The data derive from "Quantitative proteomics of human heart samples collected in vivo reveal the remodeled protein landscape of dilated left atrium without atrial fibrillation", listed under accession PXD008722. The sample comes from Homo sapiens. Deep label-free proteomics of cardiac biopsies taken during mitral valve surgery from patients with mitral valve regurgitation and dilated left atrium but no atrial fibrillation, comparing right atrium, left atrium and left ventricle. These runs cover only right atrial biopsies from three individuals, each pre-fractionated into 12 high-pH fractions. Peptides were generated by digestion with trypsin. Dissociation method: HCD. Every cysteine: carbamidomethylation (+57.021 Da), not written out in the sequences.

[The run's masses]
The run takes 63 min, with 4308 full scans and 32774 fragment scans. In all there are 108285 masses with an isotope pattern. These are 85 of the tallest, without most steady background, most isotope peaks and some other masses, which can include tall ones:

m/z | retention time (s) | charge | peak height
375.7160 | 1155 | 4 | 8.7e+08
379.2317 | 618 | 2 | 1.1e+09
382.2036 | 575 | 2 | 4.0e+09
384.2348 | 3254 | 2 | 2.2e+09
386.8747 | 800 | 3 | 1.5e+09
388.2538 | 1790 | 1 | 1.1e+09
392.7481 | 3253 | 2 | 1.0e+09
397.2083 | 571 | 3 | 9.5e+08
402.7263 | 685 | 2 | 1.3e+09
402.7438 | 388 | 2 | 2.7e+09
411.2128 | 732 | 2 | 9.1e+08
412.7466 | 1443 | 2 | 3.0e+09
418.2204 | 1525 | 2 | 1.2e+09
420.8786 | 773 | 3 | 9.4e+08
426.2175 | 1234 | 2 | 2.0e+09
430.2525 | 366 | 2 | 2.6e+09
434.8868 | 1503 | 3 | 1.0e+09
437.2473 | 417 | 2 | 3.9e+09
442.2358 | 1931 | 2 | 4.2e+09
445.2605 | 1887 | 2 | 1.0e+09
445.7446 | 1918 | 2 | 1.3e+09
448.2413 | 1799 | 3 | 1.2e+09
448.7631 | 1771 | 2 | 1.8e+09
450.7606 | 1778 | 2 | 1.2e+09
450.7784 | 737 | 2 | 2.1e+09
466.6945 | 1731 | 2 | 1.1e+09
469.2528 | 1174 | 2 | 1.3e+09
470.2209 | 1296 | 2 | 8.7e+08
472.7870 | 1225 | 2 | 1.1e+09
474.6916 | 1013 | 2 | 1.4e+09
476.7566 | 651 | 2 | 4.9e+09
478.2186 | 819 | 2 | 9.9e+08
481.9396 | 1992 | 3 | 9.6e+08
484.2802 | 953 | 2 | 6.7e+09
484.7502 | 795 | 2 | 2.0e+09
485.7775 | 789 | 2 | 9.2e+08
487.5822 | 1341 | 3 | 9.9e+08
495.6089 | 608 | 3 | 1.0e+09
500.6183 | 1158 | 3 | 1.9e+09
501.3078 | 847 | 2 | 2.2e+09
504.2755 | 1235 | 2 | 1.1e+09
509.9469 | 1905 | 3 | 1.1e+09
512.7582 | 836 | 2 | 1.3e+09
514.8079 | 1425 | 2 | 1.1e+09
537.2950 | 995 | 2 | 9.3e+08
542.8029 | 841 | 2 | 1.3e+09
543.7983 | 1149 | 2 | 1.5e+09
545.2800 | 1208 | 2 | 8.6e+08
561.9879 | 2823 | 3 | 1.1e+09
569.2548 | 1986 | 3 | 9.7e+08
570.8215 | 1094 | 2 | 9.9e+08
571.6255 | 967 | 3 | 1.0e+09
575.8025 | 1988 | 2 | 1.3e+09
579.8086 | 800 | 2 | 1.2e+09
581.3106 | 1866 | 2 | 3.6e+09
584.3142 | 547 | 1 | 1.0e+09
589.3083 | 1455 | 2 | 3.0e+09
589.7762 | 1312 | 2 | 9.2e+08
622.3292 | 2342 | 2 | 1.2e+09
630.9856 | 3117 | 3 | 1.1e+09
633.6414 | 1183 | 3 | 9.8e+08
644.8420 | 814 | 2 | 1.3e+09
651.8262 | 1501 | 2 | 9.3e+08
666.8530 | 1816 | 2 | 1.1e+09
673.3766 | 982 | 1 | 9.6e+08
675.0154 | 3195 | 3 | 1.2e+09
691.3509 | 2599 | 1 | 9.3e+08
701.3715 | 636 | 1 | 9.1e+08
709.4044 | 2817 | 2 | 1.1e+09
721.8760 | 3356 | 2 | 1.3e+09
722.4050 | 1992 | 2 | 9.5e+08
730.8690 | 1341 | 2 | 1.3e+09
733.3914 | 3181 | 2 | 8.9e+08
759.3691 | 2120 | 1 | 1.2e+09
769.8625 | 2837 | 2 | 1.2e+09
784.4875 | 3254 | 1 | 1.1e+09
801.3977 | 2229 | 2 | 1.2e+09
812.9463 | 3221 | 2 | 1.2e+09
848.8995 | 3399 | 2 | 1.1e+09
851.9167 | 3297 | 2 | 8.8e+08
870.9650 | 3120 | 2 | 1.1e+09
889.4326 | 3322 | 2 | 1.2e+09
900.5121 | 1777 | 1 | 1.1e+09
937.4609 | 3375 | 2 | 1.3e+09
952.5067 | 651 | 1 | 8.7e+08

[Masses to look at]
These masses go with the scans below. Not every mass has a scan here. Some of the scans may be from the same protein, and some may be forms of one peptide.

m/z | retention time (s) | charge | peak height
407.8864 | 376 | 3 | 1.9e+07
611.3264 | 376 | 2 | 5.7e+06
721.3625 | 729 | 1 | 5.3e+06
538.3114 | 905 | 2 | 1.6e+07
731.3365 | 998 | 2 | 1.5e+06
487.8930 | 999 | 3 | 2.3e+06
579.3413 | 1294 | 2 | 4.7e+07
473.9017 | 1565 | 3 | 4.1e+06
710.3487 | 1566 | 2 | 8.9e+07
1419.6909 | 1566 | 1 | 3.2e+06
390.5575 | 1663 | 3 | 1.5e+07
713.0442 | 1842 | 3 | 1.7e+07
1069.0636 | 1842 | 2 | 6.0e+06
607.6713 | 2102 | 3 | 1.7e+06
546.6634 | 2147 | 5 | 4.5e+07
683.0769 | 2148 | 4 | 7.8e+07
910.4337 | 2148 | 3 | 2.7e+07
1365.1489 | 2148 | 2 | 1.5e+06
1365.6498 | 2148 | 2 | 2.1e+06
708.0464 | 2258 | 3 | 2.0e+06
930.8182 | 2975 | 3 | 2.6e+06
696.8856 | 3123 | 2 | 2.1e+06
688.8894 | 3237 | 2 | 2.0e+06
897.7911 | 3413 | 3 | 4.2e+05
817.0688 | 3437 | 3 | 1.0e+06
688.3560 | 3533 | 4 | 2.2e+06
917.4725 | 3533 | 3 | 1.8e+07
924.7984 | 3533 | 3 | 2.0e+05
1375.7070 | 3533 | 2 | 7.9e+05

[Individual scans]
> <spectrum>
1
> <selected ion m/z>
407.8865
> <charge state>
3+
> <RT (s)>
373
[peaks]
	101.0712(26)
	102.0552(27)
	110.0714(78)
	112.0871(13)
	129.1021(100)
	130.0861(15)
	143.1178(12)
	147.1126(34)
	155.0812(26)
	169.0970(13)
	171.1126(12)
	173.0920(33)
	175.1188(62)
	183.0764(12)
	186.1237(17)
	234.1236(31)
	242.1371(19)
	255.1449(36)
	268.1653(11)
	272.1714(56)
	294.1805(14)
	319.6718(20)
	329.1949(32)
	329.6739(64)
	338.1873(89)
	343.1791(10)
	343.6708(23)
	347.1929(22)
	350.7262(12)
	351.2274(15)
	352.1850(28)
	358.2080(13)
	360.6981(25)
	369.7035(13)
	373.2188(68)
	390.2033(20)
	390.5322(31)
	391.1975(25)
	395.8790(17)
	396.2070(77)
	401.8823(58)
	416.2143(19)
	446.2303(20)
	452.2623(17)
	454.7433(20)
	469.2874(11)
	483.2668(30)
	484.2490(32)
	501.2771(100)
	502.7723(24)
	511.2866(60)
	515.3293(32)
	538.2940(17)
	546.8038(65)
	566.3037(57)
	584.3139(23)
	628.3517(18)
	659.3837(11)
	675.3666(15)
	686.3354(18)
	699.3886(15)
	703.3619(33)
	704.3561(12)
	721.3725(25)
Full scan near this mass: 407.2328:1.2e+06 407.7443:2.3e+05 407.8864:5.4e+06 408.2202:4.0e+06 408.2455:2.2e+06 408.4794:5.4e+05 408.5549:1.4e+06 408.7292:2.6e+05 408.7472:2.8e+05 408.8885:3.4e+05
Fragment annotation:
101.0712	Imm-Q
102.0552	a1
110.0714	Imm-H
112.0871	Imm-R-NH3
173.0920	a2
175.1188	y1
183.0764	b2-H2O
242.1371	y4-H2O^2
255.1449	y2-NH3
272.1714	y2
319.6718	y5^2
352.1850	b6-H2O^2
373.2188	y3
401.8823	p-H2O^3
416.2143	b7-H2O^2
446.2303	y7-NH3^2
452.2623	b4-H2O
454.7433	y7^2
483.2668	y4-H2O
484.2490	y4-NH3
501.2771	y4
502.7723	y8-NH3^2
511.2866	y8^2
538.2940	y9-NH3^2
546.8038	y9^2
566.3037	b5-H2O
584.3139	b5
703.3619	b6-H2O
721.3725	b6
Candidate peptides:
1. EALRNHQTPR (0.99)

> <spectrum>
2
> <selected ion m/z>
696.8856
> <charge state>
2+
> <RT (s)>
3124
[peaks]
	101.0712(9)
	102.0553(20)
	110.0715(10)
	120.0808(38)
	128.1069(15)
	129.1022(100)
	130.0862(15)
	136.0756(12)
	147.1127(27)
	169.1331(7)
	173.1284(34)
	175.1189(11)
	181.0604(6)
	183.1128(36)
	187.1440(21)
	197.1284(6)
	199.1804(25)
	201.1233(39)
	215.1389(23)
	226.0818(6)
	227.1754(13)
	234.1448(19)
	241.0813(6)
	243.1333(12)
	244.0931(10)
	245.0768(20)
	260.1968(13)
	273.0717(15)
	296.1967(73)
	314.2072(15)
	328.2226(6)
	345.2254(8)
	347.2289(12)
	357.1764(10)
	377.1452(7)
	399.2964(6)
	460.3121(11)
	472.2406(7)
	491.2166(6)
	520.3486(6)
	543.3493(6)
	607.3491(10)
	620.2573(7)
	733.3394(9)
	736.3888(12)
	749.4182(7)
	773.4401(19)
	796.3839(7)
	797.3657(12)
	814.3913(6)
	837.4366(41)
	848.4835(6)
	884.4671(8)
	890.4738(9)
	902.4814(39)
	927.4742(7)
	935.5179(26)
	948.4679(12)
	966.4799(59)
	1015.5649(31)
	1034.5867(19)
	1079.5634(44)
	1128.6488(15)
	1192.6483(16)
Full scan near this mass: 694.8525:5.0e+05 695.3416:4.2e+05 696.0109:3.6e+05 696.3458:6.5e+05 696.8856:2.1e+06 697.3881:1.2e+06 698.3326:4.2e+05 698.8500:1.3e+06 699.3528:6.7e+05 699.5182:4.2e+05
Fragment annotation:
102.0553	Imm-E
129.1022	y1-H2O
130.0862	y1-NH3
147.1127	y1
173.1284	a2
183.1128	b2-H2O
187.1440	int TL-CO
197.1284	int TL-H2O
199.1804	int LL-CO
201.1233	b2
215.1389	int TL
227.1754	int LL
234.1448	y2
243.1333	int LE
296.1967	b3-H2O
314.2072	b3
328.2226	int TLL
347.2289	y3
460.3121	y4
491.2166	int TEM[Oxidation]L
543.3493	y5-CH4SO
607.3491	y5
736.3888	y6
773.4401	y7-CH4SO
837.4366	y7
902.4814	y8-CH4SO
948.4679	y8-H2O
966.4799	y8
1015.5649	y9-CH4SO
1079.5634	y9
1128.6488	y10-CH4SO
1192.6483	y10
Candidate peptides:
1. VTLLETEM[Oxidation]LLSK (0.99)
Further peaks fit a co-eluting peptide: QDLVKDDIKVSVNDFIIK/3 at m/z 697.06, with b2 244.0931, y2 260.1968, b3 357.1764, y4 520.3486, y6 749.4182, b7 814.3913, y7 848.4835, b8 927.4742, y8 935.5179, y9 1034.5867

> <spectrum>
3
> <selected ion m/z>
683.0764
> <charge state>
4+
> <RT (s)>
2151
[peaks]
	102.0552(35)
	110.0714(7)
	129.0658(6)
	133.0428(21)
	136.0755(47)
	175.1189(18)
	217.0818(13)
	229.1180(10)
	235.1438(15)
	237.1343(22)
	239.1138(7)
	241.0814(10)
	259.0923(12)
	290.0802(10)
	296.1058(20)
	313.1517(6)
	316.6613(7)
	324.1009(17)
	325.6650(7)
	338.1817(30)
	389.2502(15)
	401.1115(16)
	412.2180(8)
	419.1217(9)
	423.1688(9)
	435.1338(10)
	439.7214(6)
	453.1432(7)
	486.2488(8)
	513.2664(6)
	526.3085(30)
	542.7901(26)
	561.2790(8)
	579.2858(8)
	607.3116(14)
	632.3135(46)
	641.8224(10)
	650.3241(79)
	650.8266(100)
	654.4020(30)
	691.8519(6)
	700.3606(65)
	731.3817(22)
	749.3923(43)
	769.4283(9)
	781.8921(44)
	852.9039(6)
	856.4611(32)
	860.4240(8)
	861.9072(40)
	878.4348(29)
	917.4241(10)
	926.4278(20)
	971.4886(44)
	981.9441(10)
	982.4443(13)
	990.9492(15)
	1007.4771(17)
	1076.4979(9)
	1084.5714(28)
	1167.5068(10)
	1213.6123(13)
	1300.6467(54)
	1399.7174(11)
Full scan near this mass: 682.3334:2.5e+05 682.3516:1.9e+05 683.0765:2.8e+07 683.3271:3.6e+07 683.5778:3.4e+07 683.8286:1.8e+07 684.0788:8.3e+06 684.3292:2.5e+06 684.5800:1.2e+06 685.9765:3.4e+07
Fragment annotation:
102.0552	Imm-E
110.0714	Imm-H
129.0658	int GA
133.0428	Imm-C(cam)
136.0755	Imm-Y
175.1189	y1
217.0818	int SE
229.1180	int VE
237.1343	b2
239.1138	int HT
241.0814	int EE-H2O
259.0923	int EE
290.0802	int EC
296.1058	int CY-CO
313.1517	int PSGA
316.6613	b7-H2O^2
324.1009	int CY
325.6650	b7^2
338.1817	b3
389.2502	y3
401.1115	int EEC-H2O
412.2180	int PSGAV
419.1217	int EEC
423.1688	int CYV
435.1338	int ECY-H2O
439.7214	b9^2
453.1432	int ECY
486.2488	y8^2
526.3085	y4
542.7901	y9^2
561.2790	b6-H2O
579.2858	b6
607.3116	y10^2
632.3135	b7-H2O
641.8224	y11-H2O^2
650.3241	b7
650.8266	y11^2
654.4020	y5
691.8519	y12-NH3^2
700.3606	y12^2
731.3817	b8-H2O
749.3923	b8
769.4283	y6
781.8921	y13^2
852.9039	y14-H2O^2
856.4611	y7
860.4240	b9-H2O
861.9072	y14^2
878.4348	b9
917.4241	y15-H2O^2
926.4278	y15^2
971.4886	y8
981.9441	y16-H2O^2
982.4443	y16-NH3^2
990.9492	y16^2
1007.4771	b10
1084.5714	y9
1167.5068	b11
1213.6123	y10
1300.6467	y11
1399.7174	y12
Candidate peptides:
1. VHTPSGAVEECYVSELDSDKHTIR (0.95)

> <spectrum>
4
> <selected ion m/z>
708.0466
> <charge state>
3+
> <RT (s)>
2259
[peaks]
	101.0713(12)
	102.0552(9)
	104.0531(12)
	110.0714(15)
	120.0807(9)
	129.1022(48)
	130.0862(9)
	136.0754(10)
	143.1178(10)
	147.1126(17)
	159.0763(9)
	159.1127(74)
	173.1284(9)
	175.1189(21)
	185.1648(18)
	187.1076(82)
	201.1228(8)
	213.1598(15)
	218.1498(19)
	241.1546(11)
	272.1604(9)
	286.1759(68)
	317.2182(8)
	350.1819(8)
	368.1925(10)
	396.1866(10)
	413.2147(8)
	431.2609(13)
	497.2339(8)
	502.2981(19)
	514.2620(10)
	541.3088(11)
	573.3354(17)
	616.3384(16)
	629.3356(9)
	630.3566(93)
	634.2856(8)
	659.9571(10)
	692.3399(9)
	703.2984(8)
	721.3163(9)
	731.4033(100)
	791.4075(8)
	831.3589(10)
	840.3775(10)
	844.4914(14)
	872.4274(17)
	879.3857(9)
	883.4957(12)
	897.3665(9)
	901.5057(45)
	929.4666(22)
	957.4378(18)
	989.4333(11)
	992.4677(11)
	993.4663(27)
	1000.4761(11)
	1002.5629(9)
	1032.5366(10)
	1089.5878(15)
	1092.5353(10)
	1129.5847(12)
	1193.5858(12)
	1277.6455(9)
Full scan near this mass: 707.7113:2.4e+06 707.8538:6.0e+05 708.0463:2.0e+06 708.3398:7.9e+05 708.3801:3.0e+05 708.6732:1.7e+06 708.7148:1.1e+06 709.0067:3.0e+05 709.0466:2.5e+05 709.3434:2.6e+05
Fragment annotation:
104.0531	Imm-M
129.1022	y1-H2O
130.0862	y1-NH3
147.1126	y1
159.0763	int GT
159.1127	y3^2
185.1648	int VI-CO
187.1076	b2
201.1228	y2-NH3
213.1598	int VI
218.1498	y2
272.1604	int IGT
286.1759	b3
317.2182	y3
431.2609	y4
502.2981	y5
573.3354	y6
630.3566	y7
731.4033	y8
844.4914	y9
883.4957	b9-H2O
901.5057	b9
1002.5629	y11
1032.5366	b10
1089.5878	y12
1277.6455	b13
Candidate peptides:
1. SVVIGTKDTMSTGLTGAANVAK isolated at M+1 (0.99)

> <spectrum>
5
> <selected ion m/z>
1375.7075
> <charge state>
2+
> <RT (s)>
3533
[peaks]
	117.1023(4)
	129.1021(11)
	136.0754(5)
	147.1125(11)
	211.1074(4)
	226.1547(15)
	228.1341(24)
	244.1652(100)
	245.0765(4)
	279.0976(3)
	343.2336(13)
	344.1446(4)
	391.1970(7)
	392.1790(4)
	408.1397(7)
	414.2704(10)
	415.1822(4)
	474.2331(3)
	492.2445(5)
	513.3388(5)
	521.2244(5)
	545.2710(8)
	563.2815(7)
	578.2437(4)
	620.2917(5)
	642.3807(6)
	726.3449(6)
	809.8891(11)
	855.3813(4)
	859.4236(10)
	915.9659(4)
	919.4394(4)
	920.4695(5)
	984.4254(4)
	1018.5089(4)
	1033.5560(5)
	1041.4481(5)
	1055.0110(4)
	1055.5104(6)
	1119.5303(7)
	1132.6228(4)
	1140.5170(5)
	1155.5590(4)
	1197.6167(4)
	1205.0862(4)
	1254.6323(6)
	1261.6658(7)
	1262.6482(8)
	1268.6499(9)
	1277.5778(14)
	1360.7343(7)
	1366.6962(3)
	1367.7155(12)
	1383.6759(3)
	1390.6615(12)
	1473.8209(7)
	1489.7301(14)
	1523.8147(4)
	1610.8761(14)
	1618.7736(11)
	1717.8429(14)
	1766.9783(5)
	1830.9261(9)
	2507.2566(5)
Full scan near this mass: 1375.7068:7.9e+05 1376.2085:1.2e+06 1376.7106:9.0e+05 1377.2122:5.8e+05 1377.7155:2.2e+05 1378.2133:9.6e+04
Fragment annotation:
129.1021	y1-H2O
136.0754	Imm-Y
147.1125	y1
211.1074	b2-NH3
226.1547	y2-H2O
228.1341	b2
244.1652	y2
245.0765	int DE
279.0976	int YD
343.2336	y3
344.1446	int DEV
391.1970	b3
392.1790	int LYD
408.1397	int YDE
414.2704	y4
415.1822	int EEGV
474.2331	b4-H2O
492.2445	b4
513.3388	y5
521.2244	int LYDE
545.2710	b5-H2O
563.2815	b5
642.3807	y6
726.3449	b6
809.8891	b14^2
855.3813	b7
859.4236	b15^2
915.9659	b16^2
920.4695	y8
984.4254	b8
1033.5560	y9
1041.4481	b9
1055.0110	b18^2
1055.5104	b18^2+i
1119.5303	b19^2
1132.6228	y10
1140.5170	b10
1261.6658	y11
1277.5778	b11
1360.7343	y12
1366.6962	p-H2O^2
1390.6615	b12
1473.8209	y13
1489.7301	b13
1610.8761	y14
1618.7736	b14
1717.8429	b15
1766.9783	y16
1830.9261	b16
Candidate peptides:
1. VQYTAYEEGVHLVEVLYDEVAVPK (0.90)

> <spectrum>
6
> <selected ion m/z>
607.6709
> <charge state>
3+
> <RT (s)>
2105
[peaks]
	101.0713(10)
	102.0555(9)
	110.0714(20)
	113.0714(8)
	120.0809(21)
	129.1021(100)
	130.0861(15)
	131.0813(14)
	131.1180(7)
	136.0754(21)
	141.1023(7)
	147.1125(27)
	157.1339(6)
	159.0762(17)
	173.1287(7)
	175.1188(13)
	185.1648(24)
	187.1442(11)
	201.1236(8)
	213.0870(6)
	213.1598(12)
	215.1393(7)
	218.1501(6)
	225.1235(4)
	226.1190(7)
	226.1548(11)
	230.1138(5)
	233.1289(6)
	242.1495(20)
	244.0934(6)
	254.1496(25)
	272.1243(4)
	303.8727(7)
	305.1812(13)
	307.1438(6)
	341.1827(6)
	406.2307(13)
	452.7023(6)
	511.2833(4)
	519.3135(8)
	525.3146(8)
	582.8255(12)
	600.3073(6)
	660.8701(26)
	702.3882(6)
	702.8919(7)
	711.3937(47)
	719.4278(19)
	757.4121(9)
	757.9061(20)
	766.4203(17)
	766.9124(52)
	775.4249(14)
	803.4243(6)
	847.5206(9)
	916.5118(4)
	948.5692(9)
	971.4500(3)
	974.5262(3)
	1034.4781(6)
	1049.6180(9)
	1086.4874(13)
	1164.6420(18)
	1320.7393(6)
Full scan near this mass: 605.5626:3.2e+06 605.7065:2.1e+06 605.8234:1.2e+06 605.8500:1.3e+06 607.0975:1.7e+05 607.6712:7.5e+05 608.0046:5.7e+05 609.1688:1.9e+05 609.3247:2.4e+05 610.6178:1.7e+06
Fragment annotation:
101.0713	Imm-Q
129.1021	y1-H2O
130.0861	y1-NH3
131.0813	a2
147.1125	y1
159.0762	b2
173.1287	int TV-CO
185.1648	int VL-CO
187.1442	int TI-CO
201.1236	int TV
213.1598	int VL
215.1393	int TI
230.1138	int QT
242.1495	int IQ
254.1496	b3-H2O
272.1243	int GVD
305.1812	y3
406.2307	y4
519.3135	y5
525.3146	y10^2
582.8255	y11^2
660.8701	y13^2
702.3882	y14-H2O^2
702.8919	y14-H2O^2+i
711.3937	y14^2
719.4278	y7
766.4203	y15-H2O^2
766.9124	y15-NH3^2
775.4249	y15^2
847.5206	y8
948.5692	y9
1049.6180	y10
1164.6420	y11
1320.7393	y13
Candidate peptides:
1. GTIQTGVDTTKTVLTGTK (0.99)

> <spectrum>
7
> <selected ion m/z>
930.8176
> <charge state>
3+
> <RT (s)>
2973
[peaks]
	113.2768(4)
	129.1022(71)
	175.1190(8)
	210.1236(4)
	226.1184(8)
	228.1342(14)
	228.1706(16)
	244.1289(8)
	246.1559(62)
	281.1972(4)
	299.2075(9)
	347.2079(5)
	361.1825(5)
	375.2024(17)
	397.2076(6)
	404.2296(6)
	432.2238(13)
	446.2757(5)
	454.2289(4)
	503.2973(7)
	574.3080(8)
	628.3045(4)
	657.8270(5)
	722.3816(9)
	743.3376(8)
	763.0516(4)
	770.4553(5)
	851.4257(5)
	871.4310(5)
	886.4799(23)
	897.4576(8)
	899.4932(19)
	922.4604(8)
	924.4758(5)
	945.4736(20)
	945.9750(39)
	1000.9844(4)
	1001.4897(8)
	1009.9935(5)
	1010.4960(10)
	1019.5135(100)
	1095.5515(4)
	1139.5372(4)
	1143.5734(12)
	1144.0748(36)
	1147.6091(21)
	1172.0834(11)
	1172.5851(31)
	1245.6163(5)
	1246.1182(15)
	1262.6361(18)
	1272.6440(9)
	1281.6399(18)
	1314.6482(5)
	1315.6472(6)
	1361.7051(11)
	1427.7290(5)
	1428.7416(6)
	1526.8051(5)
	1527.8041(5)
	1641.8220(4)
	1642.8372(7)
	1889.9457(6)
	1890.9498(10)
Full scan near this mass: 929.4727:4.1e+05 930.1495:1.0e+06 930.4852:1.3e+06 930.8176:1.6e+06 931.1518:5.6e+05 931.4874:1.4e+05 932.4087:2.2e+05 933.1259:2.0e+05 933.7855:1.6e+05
Fragment annotation:
175.1190	y1
228.1706	b2
244.1289	int DK
246.1559	y2
281.1972	b3-H2O
299.2075	b3
347.2079	int KAF
361.1825	y3
397.2076	int PGLE
404.2296	int KAFG
446.2757	b4
503.2973	b5
574.3080	y10^2
657.8270	b13^2
722.3816	y6
770.4553	b8
851.4257	y7
899.4932	b9
922.4604	y8
924.4758	p-NH3^3
945.4736	y17^2
945.9750	y17^2+i
1000.9844	y18-H2O^2
1001.4897	y18-H2O^2+i
1009.9935	y18^2
1010.4960	y18^2+i
1019.5135	y9
1143.5734	y21^2
1144.0748	y21^2+i
1147.6091	y10
1172.0834	y22^2
1172.5851	y22^2+i
1245.6163	y23^2
1246.1182	y23^2+i
1262.6361	y11
1314.6482	b13
1315.6472	b13+i
1361.7051	y12
1427.7290	b14
1428.7416	b14+i
1526.8051	b15
1527.8041	b15+i
1641.8220	b16
1642.8372	b16+i
1889.9457	y17
1890.9498	y17+i
Candidate peptides:
1. VKAFGPGLEPTGCIVDKPAEFTIDAR isolated at M+2 (0.99)

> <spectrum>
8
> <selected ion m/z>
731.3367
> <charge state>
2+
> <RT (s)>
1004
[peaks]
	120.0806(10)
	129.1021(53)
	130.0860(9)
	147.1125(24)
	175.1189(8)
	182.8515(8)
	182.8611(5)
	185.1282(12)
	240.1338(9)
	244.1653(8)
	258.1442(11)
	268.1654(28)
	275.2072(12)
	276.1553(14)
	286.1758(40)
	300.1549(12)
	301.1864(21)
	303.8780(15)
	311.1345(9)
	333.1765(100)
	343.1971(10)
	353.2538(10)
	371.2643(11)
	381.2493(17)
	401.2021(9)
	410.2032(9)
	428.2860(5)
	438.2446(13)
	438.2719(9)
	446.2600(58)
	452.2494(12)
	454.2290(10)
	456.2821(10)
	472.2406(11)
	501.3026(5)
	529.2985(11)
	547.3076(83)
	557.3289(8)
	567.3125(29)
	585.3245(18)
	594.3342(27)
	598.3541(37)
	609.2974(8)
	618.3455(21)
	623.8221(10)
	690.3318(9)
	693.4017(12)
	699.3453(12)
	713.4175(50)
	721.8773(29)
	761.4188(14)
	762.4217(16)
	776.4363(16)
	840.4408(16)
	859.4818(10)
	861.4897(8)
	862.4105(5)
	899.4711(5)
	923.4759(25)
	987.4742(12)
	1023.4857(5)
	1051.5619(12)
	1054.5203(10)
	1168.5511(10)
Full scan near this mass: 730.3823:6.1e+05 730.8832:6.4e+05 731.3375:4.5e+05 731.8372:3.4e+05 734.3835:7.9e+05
Fragment annotation:
129.1021	y1-H2O
130.0860	y1-NH3
147.1125	y1
244.1653	y2
301.1864	y3
438.2446	y4
594.3342	y6
693.4017	y7
776.4363	y8-CH4SO
840.4408	y8
923.4759	y9-CH4SO
987.4742	y9
1054.5203	y10-CH4SO
1168.5511	y11-CH4SO
Candidate peptides:
1. AGTNMM[Oxidation]M[Oxidation]VGVHGPK (0.85)
2. AGTNM[Oxidation]MM[Oxidation]VGVHGPK (0.05)
The fragments leave the site open.

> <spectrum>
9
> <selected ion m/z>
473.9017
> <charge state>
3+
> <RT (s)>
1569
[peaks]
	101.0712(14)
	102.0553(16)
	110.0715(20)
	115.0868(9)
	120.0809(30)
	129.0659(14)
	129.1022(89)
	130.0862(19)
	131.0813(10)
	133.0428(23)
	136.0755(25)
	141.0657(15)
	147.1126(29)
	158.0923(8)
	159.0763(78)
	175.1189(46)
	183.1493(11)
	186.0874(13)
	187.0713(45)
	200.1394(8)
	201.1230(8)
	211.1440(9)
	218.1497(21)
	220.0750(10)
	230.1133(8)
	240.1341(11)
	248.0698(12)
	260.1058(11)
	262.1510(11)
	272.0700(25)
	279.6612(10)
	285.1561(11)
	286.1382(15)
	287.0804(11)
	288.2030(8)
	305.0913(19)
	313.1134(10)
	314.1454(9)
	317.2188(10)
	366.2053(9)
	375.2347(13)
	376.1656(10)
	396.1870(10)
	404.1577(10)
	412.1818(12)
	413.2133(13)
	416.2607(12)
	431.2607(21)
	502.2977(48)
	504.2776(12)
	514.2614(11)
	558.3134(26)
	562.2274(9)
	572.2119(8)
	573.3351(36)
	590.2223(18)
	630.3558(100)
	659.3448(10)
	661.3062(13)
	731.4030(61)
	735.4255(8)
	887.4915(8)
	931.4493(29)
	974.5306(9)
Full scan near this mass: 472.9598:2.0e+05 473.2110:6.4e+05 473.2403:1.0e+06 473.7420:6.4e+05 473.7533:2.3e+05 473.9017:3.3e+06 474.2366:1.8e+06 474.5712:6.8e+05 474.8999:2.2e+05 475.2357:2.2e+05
Fragment annotation:
101.0712	int GA-CO
129.0659	int GA
129.1022	y1-H2O
130.0862	y1-NH3
133.0428	Imm-C(cam)
147.1126	y1
158.0923	int AN-CO
159.0763	a2
186.0874	int AN
187.0713	b2
200.1394	y2-H2O
201.1230	y2-NH3
218.1497	y2
220.0750	int CS-CO
230.1133	int TGA
248.0698	int CS
260.1058	int VC
285.1561	int ANV
286.1382	b3
287.0804	int CSG-H2O
305.0913	int CSG
314.1454	int GAAN
317.2188	y3
366.2053	y8^2
404.1577	int VCSG
431.2607	y4
502.2977	y5
562.2274	a6
572.2119	b6-H2O
573.3351	y6
590.2223	b6
630.3558	y7
731.4030	y8
887.4915	y10
974.5306	y11
Candidate peptides:
1. DAVCSGVTGAANVAK (0.99)

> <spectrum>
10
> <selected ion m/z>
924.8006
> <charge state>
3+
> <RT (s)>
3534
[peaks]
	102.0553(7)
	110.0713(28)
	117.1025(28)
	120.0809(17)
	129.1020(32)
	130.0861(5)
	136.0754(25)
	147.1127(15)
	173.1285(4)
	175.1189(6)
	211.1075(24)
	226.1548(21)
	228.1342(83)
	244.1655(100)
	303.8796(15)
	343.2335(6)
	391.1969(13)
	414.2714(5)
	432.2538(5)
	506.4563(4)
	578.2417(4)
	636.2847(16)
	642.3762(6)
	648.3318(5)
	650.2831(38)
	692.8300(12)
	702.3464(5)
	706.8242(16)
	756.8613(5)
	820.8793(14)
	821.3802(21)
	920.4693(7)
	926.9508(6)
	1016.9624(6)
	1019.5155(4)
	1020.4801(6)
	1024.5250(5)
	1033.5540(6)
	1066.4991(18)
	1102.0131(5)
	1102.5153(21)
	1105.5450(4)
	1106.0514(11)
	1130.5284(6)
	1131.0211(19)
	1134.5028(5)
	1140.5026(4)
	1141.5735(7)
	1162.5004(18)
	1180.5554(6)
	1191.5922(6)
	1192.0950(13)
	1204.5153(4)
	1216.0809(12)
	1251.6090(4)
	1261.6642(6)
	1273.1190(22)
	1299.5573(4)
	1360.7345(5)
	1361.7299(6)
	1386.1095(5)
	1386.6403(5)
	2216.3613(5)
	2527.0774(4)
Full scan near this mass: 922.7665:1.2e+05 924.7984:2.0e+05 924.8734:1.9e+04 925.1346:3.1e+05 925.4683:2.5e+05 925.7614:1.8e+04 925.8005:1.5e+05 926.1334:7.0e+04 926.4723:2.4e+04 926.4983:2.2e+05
Compared with scan 5, this peptide measures about 21.98 Da heavier. Recurring here: that scan's y2, y3, y4, y6, y8, y9, y11 and y12. Shifted by that mass, divided by the ion's charge: that scan's b10 to 1162.5004, b11 to 1299.5573, b14^2 to 820.8793, b16^2 to 926.9508, b19^2 to 1130.5284.
Fragment annotation:
102.0553	Imm-E
110.0713	Imm-H
129.1020	y1-H2O
130.0861	y1-NH3
136.0754	Imm-Y
147.1127	y1
211.1075	b2-NH3
226.1548	y2-H2O
228.1342	b2
244.1655	y2
343.2335	y3
391.1969	b3
414.2714	y4
642.3762	y6
650.2831	b11^2
706.8242	b12^2
820.8793	b14^2
821.3802	b14^2+i
920.4693	y8
926.9508	b16^2
1033.5540	y9
1105.5450	y19^2
1106.0514	y19^2+i
1130.5284	b19^2
1134.5028	a10
1162.5004	b10
1191.5922	y21^2
1192.0950	y21^2+i
1261.6642	y11
1273.1190	y22^2
1299.5573	b11
1360.7345	y12
1361.7299	y12+i
Candidate peptides:
1. VQYTAYEEGVHLVEVLYDEVAVPK with a sodium ion in place of a proton (+21.982 Da); the site is not settled (0.90)

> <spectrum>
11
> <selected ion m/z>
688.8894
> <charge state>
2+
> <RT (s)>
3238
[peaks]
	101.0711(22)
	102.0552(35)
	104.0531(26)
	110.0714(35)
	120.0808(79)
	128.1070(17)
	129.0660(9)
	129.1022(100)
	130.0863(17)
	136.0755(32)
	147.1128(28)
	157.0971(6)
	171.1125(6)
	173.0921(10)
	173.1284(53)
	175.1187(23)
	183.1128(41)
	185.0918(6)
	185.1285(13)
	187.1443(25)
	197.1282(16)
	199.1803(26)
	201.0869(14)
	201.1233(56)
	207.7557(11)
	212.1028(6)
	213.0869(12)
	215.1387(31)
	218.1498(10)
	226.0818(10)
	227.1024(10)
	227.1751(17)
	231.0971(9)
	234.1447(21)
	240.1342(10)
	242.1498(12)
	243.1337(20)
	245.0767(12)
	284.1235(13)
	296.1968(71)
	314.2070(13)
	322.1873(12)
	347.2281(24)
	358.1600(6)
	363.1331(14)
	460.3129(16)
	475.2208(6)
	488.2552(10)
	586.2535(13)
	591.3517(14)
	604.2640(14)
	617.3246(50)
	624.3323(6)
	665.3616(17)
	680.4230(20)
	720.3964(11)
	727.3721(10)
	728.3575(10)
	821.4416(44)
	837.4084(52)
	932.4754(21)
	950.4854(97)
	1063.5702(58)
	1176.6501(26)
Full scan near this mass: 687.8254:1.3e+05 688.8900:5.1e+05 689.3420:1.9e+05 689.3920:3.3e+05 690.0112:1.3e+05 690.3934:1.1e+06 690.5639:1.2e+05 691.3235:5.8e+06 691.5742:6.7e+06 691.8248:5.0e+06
Against scan 2, the neutral mass is about 15.99 Da lighter. Recurring here: that scan's b2, b3, y1, y2, y3 and y4. Moved by the same mass: scan 2's y5 to 591.3517, y6 to 720.3964, y7 to 821.4416, y8 to 950.4854, y9 to 1063.5702.
Fragment annotation:
102.0552	Imm-E
104.0531	Imm-M
129.1022	y1-H2O
130.0863	y1-NH3
147.1128	y1
173.1284	a2
183.1128	b2-H2O
187.1443	int TL-CO
197.1282	int TL-H2O
199.1803	int LL-CO
201.1233	b2
213.0869	int ET-H2O
215.1387	int TL
227.1751	int LL
231.0971	int ET
234.1447	y2
243.1337	int LE
296.1968	b3-H2O
314.2070	b3
347.2281	y3
460.3129	y4
475.2208	int TEML
591.3517	y5
720.3964	y6
821.4416	y7
932.4754	y8-H2O
950.4854	y8
1063.5702	y9
1176.6501	y10
Candidate peptides:
1. VTLLETEMLLSK (0.99)

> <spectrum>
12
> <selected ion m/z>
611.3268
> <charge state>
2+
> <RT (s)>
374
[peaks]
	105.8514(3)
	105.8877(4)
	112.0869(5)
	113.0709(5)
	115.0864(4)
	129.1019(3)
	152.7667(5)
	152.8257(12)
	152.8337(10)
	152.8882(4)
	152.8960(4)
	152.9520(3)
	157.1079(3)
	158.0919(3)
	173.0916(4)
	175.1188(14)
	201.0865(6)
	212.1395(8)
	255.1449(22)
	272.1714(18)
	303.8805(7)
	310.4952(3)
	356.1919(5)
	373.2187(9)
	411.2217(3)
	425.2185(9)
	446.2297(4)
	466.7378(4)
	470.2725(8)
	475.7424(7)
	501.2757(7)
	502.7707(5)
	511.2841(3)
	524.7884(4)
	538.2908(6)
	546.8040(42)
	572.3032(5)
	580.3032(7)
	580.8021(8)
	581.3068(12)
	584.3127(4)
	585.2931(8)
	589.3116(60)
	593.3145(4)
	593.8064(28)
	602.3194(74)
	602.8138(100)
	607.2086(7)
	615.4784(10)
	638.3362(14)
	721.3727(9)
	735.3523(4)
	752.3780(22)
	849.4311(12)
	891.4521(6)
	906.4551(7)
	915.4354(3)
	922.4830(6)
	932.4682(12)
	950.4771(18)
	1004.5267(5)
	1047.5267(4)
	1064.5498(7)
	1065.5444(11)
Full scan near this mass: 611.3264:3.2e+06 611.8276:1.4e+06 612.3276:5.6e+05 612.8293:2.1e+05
The same neutral mass as scan 1, in a different charge state and at about the same time. Recurring here: that scan's b5, b6, y1, y2, y3, y4, y8^2 and y9^2.
Fragment annotation:
112.0869	Imm-R-NH3
157.1079	y1-H2O
158.0919	y1-NH3
173.0916	a2
175.1188	y1
201.0865	b2
255.1449	y2-NH3
272.1714	y2
356.1919	y3-NH3
373.2187	y3
425.2185	b7^2
446.2297	y7-NH3^2
466.7378	b8-H2O^2
470.2725	b4
475.7424	b8^2
501.2757	y4
502.7707	y8-NH3^2
511.2841	y8^2
538.2908	y9-NH3^2
546.8040	y9^2
584.3127	b5
602.3194	p-H2O^2
602.8138	p-NH3^2
638.3362	y5
721.3727	b6
735.3523	y6-NH3
752.3780	y6
849.4311	b7
891.4521	y7-NH3
922.4830	a8
932.4682	b8-H2O
950.4771	b8
1004.5267	y8-NH3
1047.5267	b9
Candidate peptides:
1. EALRNHQTPR (0.99)

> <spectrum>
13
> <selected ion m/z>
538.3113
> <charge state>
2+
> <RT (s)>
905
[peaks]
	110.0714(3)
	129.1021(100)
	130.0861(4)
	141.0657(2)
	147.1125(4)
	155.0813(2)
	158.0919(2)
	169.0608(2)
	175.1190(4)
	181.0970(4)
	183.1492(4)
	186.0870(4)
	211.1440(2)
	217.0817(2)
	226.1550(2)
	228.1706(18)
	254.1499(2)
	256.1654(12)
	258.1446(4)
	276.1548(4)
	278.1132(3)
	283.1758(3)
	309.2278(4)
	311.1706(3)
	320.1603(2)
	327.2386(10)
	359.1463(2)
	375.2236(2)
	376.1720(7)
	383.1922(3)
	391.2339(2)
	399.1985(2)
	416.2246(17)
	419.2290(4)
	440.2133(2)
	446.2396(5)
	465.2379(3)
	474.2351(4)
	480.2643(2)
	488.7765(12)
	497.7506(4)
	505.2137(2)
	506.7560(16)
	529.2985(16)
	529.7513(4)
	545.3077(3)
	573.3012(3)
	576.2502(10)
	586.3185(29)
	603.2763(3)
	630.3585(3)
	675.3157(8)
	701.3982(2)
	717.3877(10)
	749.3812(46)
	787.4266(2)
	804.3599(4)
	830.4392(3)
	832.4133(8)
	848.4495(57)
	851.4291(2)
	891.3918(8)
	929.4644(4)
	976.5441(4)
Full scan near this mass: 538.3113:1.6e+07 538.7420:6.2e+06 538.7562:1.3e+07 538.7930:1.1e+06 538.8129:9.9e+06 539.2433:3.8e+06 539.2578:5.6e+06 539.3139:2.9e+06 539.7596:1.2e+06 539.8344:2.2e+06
Fragment annotation:
129.1021	y1-H2O
130.0861	y1-NH3
147.1125	y1
155.0813	int GP
211.1440	b2-NH3
228.1706	b2
254.1499	int PGV
258.1446	y2-H2O
276.1548	y2
309.2278	b3-H2O
311.1706	int GPGV
320.1603	int VYG
327.2386	b3
375.2236	y3
383.1922	int PGVE
391.2339	int KVY
480.2643	y9-NH3^2
488.7765	y9^2
529.2985	y5
586.3185	y6
701.3982	b7
749.3812	y7
830.4392	y8-H2O
848.4495	y8
976.5441	y9
Candidate peptides:
1. VKVYGPGVEK (0.99)
Further peaks fit a co-eluting peptide: M[Oxidation]PDSTLPGSR/2 at m/z 538.76, with y1 175.1190, y4 416.2246, y6 630.3585, y7 717.3877, y8 832.4133, y9 929.4644

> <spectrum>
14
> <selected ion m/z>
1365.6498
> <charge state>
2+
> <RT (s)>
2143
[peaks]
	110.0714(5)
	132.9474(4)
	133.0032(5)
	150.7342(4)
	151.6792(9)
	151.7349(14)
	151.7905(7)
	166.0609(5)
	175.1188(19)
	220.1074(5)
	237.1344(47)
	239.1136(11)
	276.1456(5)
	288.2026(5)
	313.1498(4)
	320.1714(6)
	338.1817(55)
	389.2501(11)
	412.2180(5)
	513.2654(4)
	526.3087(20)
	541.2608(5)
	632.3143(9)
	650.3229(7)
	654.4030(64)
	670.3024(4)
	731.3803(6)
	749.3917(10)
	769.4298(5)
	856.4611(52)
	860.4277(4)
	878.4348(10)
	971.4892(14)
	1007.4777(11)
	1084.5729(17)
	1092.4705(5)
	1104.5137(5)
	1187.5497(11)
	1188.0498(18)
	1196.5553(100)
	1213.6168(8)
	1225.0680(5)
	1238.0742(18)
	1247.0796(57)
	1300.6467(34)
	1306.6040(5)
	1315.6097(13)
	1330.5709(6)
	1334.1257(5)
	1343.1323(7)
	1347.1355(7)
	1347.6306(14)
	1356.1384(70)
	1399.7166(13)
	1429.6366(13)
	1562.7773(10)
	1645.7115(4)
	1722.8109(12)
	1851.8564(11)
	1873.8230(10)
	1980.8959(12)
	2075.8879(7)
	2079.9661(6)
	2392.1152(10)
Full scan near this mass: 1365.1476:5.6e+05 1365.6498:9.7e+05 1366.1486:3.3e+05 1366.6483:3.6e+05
Fragment annotation:
110.0714	Imm-H
175.1188	y1
237.1344	b2
239.1136	int HT
288.2026	y2
313.1498	int PSGA
320.1714	b3-H2O
338.1817	b3
389.2501	y3
412.2180	int PSGAV
526.3087	y4
541.2608	int PSGAVE
632.3143	b7-H2O
650.3229	b7
654.4030	y5
731.3803	b8-H2O
749.3917	b8
769.4298	y6
856.4611	y7
860.4277	b9-H2O
878.4348	b9
971.4892	y8
1007.4777	b10
1084.5729	y9
1104.5137	y19^2
1187.5497	y21-H2O^2
1188.0498	y21-NH3^2
1196.5553	y21^2
1213.6168	y10
1238.0742	y22-H2O^2
1247.0796	y22^2
1300.6467	y11
1306.6040	y23-H2O^2
1315.6097	y23^2
1330.5709	b12
1356.1384	p-H2O^2
1399.7166	y12
1429.6366	b13
1562.7773	y13
1645.7115	b15
1722.8109	y14
1851.8564	y15
1873.8230	b17
1980.8959	y16
2075.8879	b19
2079.9661	y17
2392.1152	y21
Candidate peptides:
1. VHTPSGAVEECYVSELDSDKHTIR isolated at M+1 (0.99)

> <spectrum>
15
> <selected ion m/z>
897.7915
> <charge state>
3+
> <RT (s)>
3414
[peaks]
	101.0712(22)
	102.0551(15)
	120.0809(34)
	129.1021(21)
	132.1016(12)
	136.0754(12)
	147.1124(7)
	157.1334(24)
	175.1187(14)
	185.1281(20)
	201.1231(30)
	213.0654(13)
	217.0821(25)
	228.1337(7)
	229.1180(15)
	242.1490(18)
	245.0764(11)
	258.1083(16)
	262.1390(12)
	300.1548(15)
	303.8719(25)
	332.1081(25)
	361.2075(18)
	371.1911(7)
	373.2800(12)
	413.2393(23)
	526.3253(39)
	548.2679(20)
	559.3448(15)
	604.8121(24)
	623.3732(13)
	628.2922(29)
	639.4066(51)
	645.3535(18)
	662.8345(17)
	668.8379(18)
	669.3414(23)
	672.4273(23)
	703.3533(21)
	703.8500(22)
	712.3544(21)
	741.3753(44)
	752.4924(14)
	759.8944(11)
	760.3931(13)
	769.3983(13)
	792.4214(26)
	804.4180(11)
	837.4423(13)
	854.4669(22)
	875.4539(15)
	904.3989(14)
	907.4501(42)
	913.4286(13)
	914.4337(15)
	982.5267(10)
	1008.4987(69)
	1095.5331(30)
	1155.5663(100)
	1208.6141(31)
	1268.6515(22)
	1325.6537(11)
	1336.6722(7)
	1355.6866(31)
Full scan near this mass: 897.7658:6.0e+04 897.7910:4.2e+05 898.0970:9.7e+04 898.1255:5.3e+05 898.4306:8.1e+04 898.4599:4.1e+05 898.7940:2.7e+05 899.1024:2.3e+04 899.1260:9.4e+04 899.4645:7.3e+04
Fragment annotation:
101.0712	Imm-Q
102.0551	Imm-E
120.0809	Imm-F
129.1021	y1-H2O
147.1124	y1
201.1231	int SL
217.0821	int TD
242.1490	int LQ
245.0764	int DE
262.1390	y2
361.2075	y3
371.1911	int ELQ
548.2679	b9^2
604.8121	b10^2
645.3535	y6
668.8379	b11^2
669.3414	y12-H2O^2
703.3533	b12-H2O^2
703.8500	b12-H2O^2+i
712.3544	b12^2
759.8944	b13-H2O^2
760.3931	b13-H2O^2+i
792.4214	y7
837.4423	b7
907.4501	y8
1008.4987	y9
1095.5331	b9
1155.5663	y10
1208.6141	b10
1268.6515	y11
1336.6722	b11
1355.6866	y12
Candidate peptides:
1. LKHELTDEELQSLFTN[Deamidated]FANVVDK (0.99)

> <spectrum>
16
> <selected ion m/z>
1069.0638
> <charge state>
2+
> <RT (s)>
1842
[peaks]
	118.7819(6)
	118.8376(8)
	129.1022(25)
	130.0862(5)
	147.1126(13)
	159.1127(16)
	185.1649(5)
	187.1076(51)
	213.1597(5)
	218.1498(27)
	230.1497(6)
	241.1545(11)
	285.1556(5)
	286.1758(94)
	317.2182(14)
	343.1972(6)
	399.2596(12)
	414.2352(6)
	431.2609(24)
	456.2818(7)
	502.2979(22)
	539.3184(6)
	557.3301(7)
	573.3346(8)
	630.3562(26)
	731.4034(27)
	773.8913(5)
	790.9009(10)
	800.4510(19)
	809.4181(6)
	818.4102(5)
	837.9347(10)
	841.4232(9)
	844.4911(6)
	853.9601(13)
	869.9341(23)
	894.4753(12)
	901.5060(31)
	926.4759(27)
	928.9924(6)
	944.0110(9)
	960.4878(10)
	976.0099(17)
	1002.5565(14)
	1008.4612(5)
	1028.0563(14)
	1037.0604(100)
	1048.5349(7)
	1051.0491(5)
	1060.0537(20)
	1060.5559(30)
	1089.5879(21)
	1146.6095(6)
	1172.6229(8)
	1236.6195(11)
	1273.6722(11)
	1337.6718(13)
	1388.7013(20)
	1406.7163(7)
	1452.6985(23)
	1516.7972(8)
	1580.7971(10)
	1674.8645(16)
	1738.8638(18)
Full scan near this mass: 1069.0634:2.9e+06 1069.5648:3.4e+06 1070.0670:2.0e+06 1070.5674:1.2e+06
Fragment annotation:
129.1022	y1-H2O
130.0862	y1-NH3
147.1126	y1
159.1127	a2
185.1649	int VI-CO
187.1076	b2
213.1597	int VI
218.1498	y2
230.1497	int TK
285.1556	int ANV
286.1758	b3
317.2182	y3
343.1972	int LTGA
399.2596	b4
414.2352	y4-NH3
431.2609	y4
456.2818	b5
502.2979	y5
539.3184	b6-H2O
557.3301	b6
573.3346	y6
630.3562	y7
731.4034	y8
773.8913	b16-H2O^2
790.9009	y16^2
800.4510	b8
809.4181	b17-H2O^2
818.4102	b17^2
837.9347	y18-CH4SO^2
841.4232	y17^2
844.4911	y9
869.9341	y18^2
894.4753	y19-CH4SO^2
901.5060	b9
926.4759	y19^2
944.0110	y20-CH4SO^2
960.4878	b20^2
976.0099	y20^2
1002.5565	y11
1037.0604	p-CH4SO^2
1048.5349	b10
1060.0537	p-H2O^2
1060.5559	p-NH3^2
1089.5879	y12
1172.6229	y13-CH4SO
1236.6195	b12
1273.6722	y14-CH4SO
1337.6718	y14
1388.7013	b14-H2O
1406.7163	b14
1452.6985	y15
1516.7972	y16-CH4SO
1580.7971	y16
1674.8645	y18-CH4SO
1738.8638	y18
Candidate peptides:
1. SVVIGTKDTM[Oxidation]STGLTGAANVAK (0.99)

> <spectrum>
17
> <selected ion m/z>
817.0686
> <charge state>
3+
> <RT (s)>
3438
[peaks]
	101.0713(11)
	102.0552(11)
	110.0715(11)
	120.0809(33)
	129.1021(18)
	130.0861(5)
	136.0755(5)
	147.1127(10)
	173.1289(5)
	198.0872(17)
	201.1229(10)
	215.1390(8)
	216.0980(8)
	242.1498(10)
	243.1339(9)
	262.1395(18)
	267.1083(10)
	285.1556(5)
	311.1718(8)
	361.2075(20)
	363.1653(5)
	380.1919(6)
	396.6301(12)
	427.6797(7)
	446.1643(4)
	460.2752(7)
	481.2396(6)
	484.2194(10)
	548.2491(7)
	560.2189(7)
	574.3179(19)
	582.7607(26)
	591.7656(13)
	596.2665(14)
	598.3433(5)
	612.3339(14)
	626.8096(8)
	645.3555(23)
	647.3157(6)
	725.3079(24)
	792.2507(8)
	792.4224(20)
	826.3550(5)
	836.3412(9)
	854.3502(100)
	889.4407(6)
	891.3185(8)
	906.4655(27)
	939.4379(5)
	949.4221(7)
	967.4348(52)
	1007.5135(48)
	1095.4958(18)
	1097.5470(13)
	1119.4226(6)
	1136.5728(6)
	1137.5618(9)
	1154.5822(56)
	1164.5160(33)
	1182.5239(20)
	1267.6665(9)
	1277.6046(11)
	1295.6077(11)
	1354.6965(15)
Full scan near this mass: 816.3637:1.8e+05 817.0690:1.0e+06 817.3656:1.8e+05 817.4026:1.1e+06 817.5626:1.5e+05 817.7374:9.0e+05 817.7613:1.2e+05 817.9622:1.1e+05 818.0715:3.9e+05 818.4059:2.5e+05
Against scan 15, this peptide measures about 242.17 Da lighter. The peaks in common include that scan's y1, y2, y3, y6 and y7.
Fragment annotation:
101.0713	Imm-Q
102.0552	Imm-E
110.0715	Imm-H
120.0809	Imm-F
129.1021	y1-H2O
130.0861	y1-NH3
147.1127	y1
173.1289	int SL-CO
198.0872	int QS-H2O
201.1229	int SL
215.1390	int LT
216.0980	int QS
242.1498	int LQ
243.1339	int EL
262.1395	y2
267.1083	b2
285.1556	int ANV
361.2075	y3
363.1653	int FTN
380.1919	b3
427.6797	b7^2
460.2752	y4
481.2396	b4
484.2194	b8^2
548.2491	b9^2
574.3179	y5
582.7607	b10-H2O^2
591.7656	b10^2
596.2665	b5
645.3555	y6
725.3079	b6
792.4224	y7
826.3550	a7
836.3412	b7-H2O
854.3502	b7
889.4407	y8-NH3
906.4655	y8
939.4379	a8
949.4221	b8-H2O
967.4348	b8
1007.5135	y9
1095.4958	b9
1136.5728	y10-H2O
1137.5618	y10-NH3
1154.5822	y10
1164.5160	b10-H2O
1182.5239	b10
1267.6665	y11
1277.6046	b11-H2O
1295.6077	b11
1354.6965	y12
Candidate peptides:
1. HELTDEELQSLFTNFANVVDK (0.99)

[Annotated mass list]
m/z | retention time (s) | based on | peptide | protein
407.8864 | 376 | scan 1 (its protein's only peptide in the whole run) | EALRNHQTPR | EARS2 (rests on one peptide)
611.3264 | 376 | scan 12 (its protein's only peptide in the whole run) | EALRNHQTPR | EARS2 (rests on one peptide)
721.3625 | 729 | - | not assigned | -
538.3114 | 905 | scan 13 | VKVYGPGVEK | FLNC
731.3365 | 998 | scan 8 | AGTNMM[Oxidation]M[Oxidation]VGVHGPK (site uncertain) | FLNC
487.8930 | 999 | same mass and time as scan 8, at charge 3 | AGTNMM[Oxidation]M[Oxidation]VGVHGPK (site uncertain) | FLNC
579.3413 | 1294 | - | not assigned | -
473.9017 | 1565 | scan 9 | DAVCSGVTGAANVAK | PLIN4
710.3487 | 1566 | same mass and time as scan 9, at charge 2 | DAVCSGVTGAANVAK | PLIN4
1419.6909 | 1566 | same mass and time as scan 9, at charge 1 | DAVCSGVTGAANVAK | PLIN4
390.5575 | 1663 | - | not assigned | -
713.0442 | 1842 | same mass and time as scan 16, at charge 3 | SVVIGTKDTM[Oxidation]STGLTGAANVAK | PLIN4
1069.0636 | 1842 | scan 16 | SVVIGTKDTM[Oxidation]STGLTGAANVAK | PLIN4
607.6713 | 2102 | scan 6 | GTIQTGVDTTKTVLTGTK | PLIN4
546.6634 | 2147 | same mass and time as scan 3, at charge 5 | VHTPSGAVEECYVSELDSDKHTIR | FLNC
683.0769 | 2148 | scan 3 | VHTPSGAVEECYVSELDSDKHTIR | FLNC
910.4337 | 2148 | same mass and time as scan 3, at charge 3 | VHTPSGAVEECYVSELDSDKHTIR | FLNC
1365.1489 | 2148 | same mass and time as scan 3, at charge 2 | VHTPSGAVEECYVSELDSDKHTIR | FLNC
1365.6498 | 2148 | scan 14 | VHTPSGAVEECYVSELDSDKHTIR isolated at M+1 | FLNC
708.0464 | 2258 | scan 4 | SVVIGTKDTMSTGLTGAANVAK isolated at M+1 | PLIN4
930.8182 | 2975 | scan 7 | VKAFGPGLEPTGCIVDKPAEFTIDAR isolated at M+2 | FLNC
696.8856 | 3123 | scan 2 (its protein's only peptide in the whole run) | VTLLETEM[Oxidation]LLSK | CEP44 (rests on one peptide)
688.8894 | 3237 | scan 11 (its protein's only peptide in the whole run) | VTLLETEMLLSK | CEP44 (rests on one peptide)
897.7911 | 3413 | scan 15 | LKHELTDEELQSLFTN[Deamidated]FANVVDK | AFM
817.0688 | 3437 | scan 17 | HELTDEELQSLFTNFANVVDK | AFM
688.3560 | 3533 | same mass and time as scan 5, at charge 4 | VQYTAYEEGVHLVEVLYDEVAVPK | FLNC
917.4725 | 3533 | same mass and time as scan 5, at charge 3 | VQYTAYEEGVHLVEVLYDEVAVPK | FLNC
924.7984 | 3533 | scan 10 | VQYTAYEEGVHLVEVLYDEVAVPK + a sodium ion in place of a proton (+21.982 Da) (site open) | FLNC
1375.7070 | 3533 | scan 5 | VQYTAYEEGVHLVEVLYDEVAVPK | FLNC

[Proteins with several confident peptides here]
- Scans 3, 5, 7, 8, 10, 13 and 14: 5 peptides of Filamin-C (FLNC, Q14315). These scans cover residues 670-695, 767-776, 1314-1337, 2444-2467 and 2663-2676 of its 2725 residues.
- Scans 4, 6, 9 and 16: 3 peptides of Perilipin-4 (PLIN4, Q96Q06). These scans cover residues 350-367, 559-580 and 797-811 of its 1371 residues.
- Scans 15 and 17: 2 peptides of Afamin (AFM, P43652). These scans cover residues 557-579 of its 599 residues.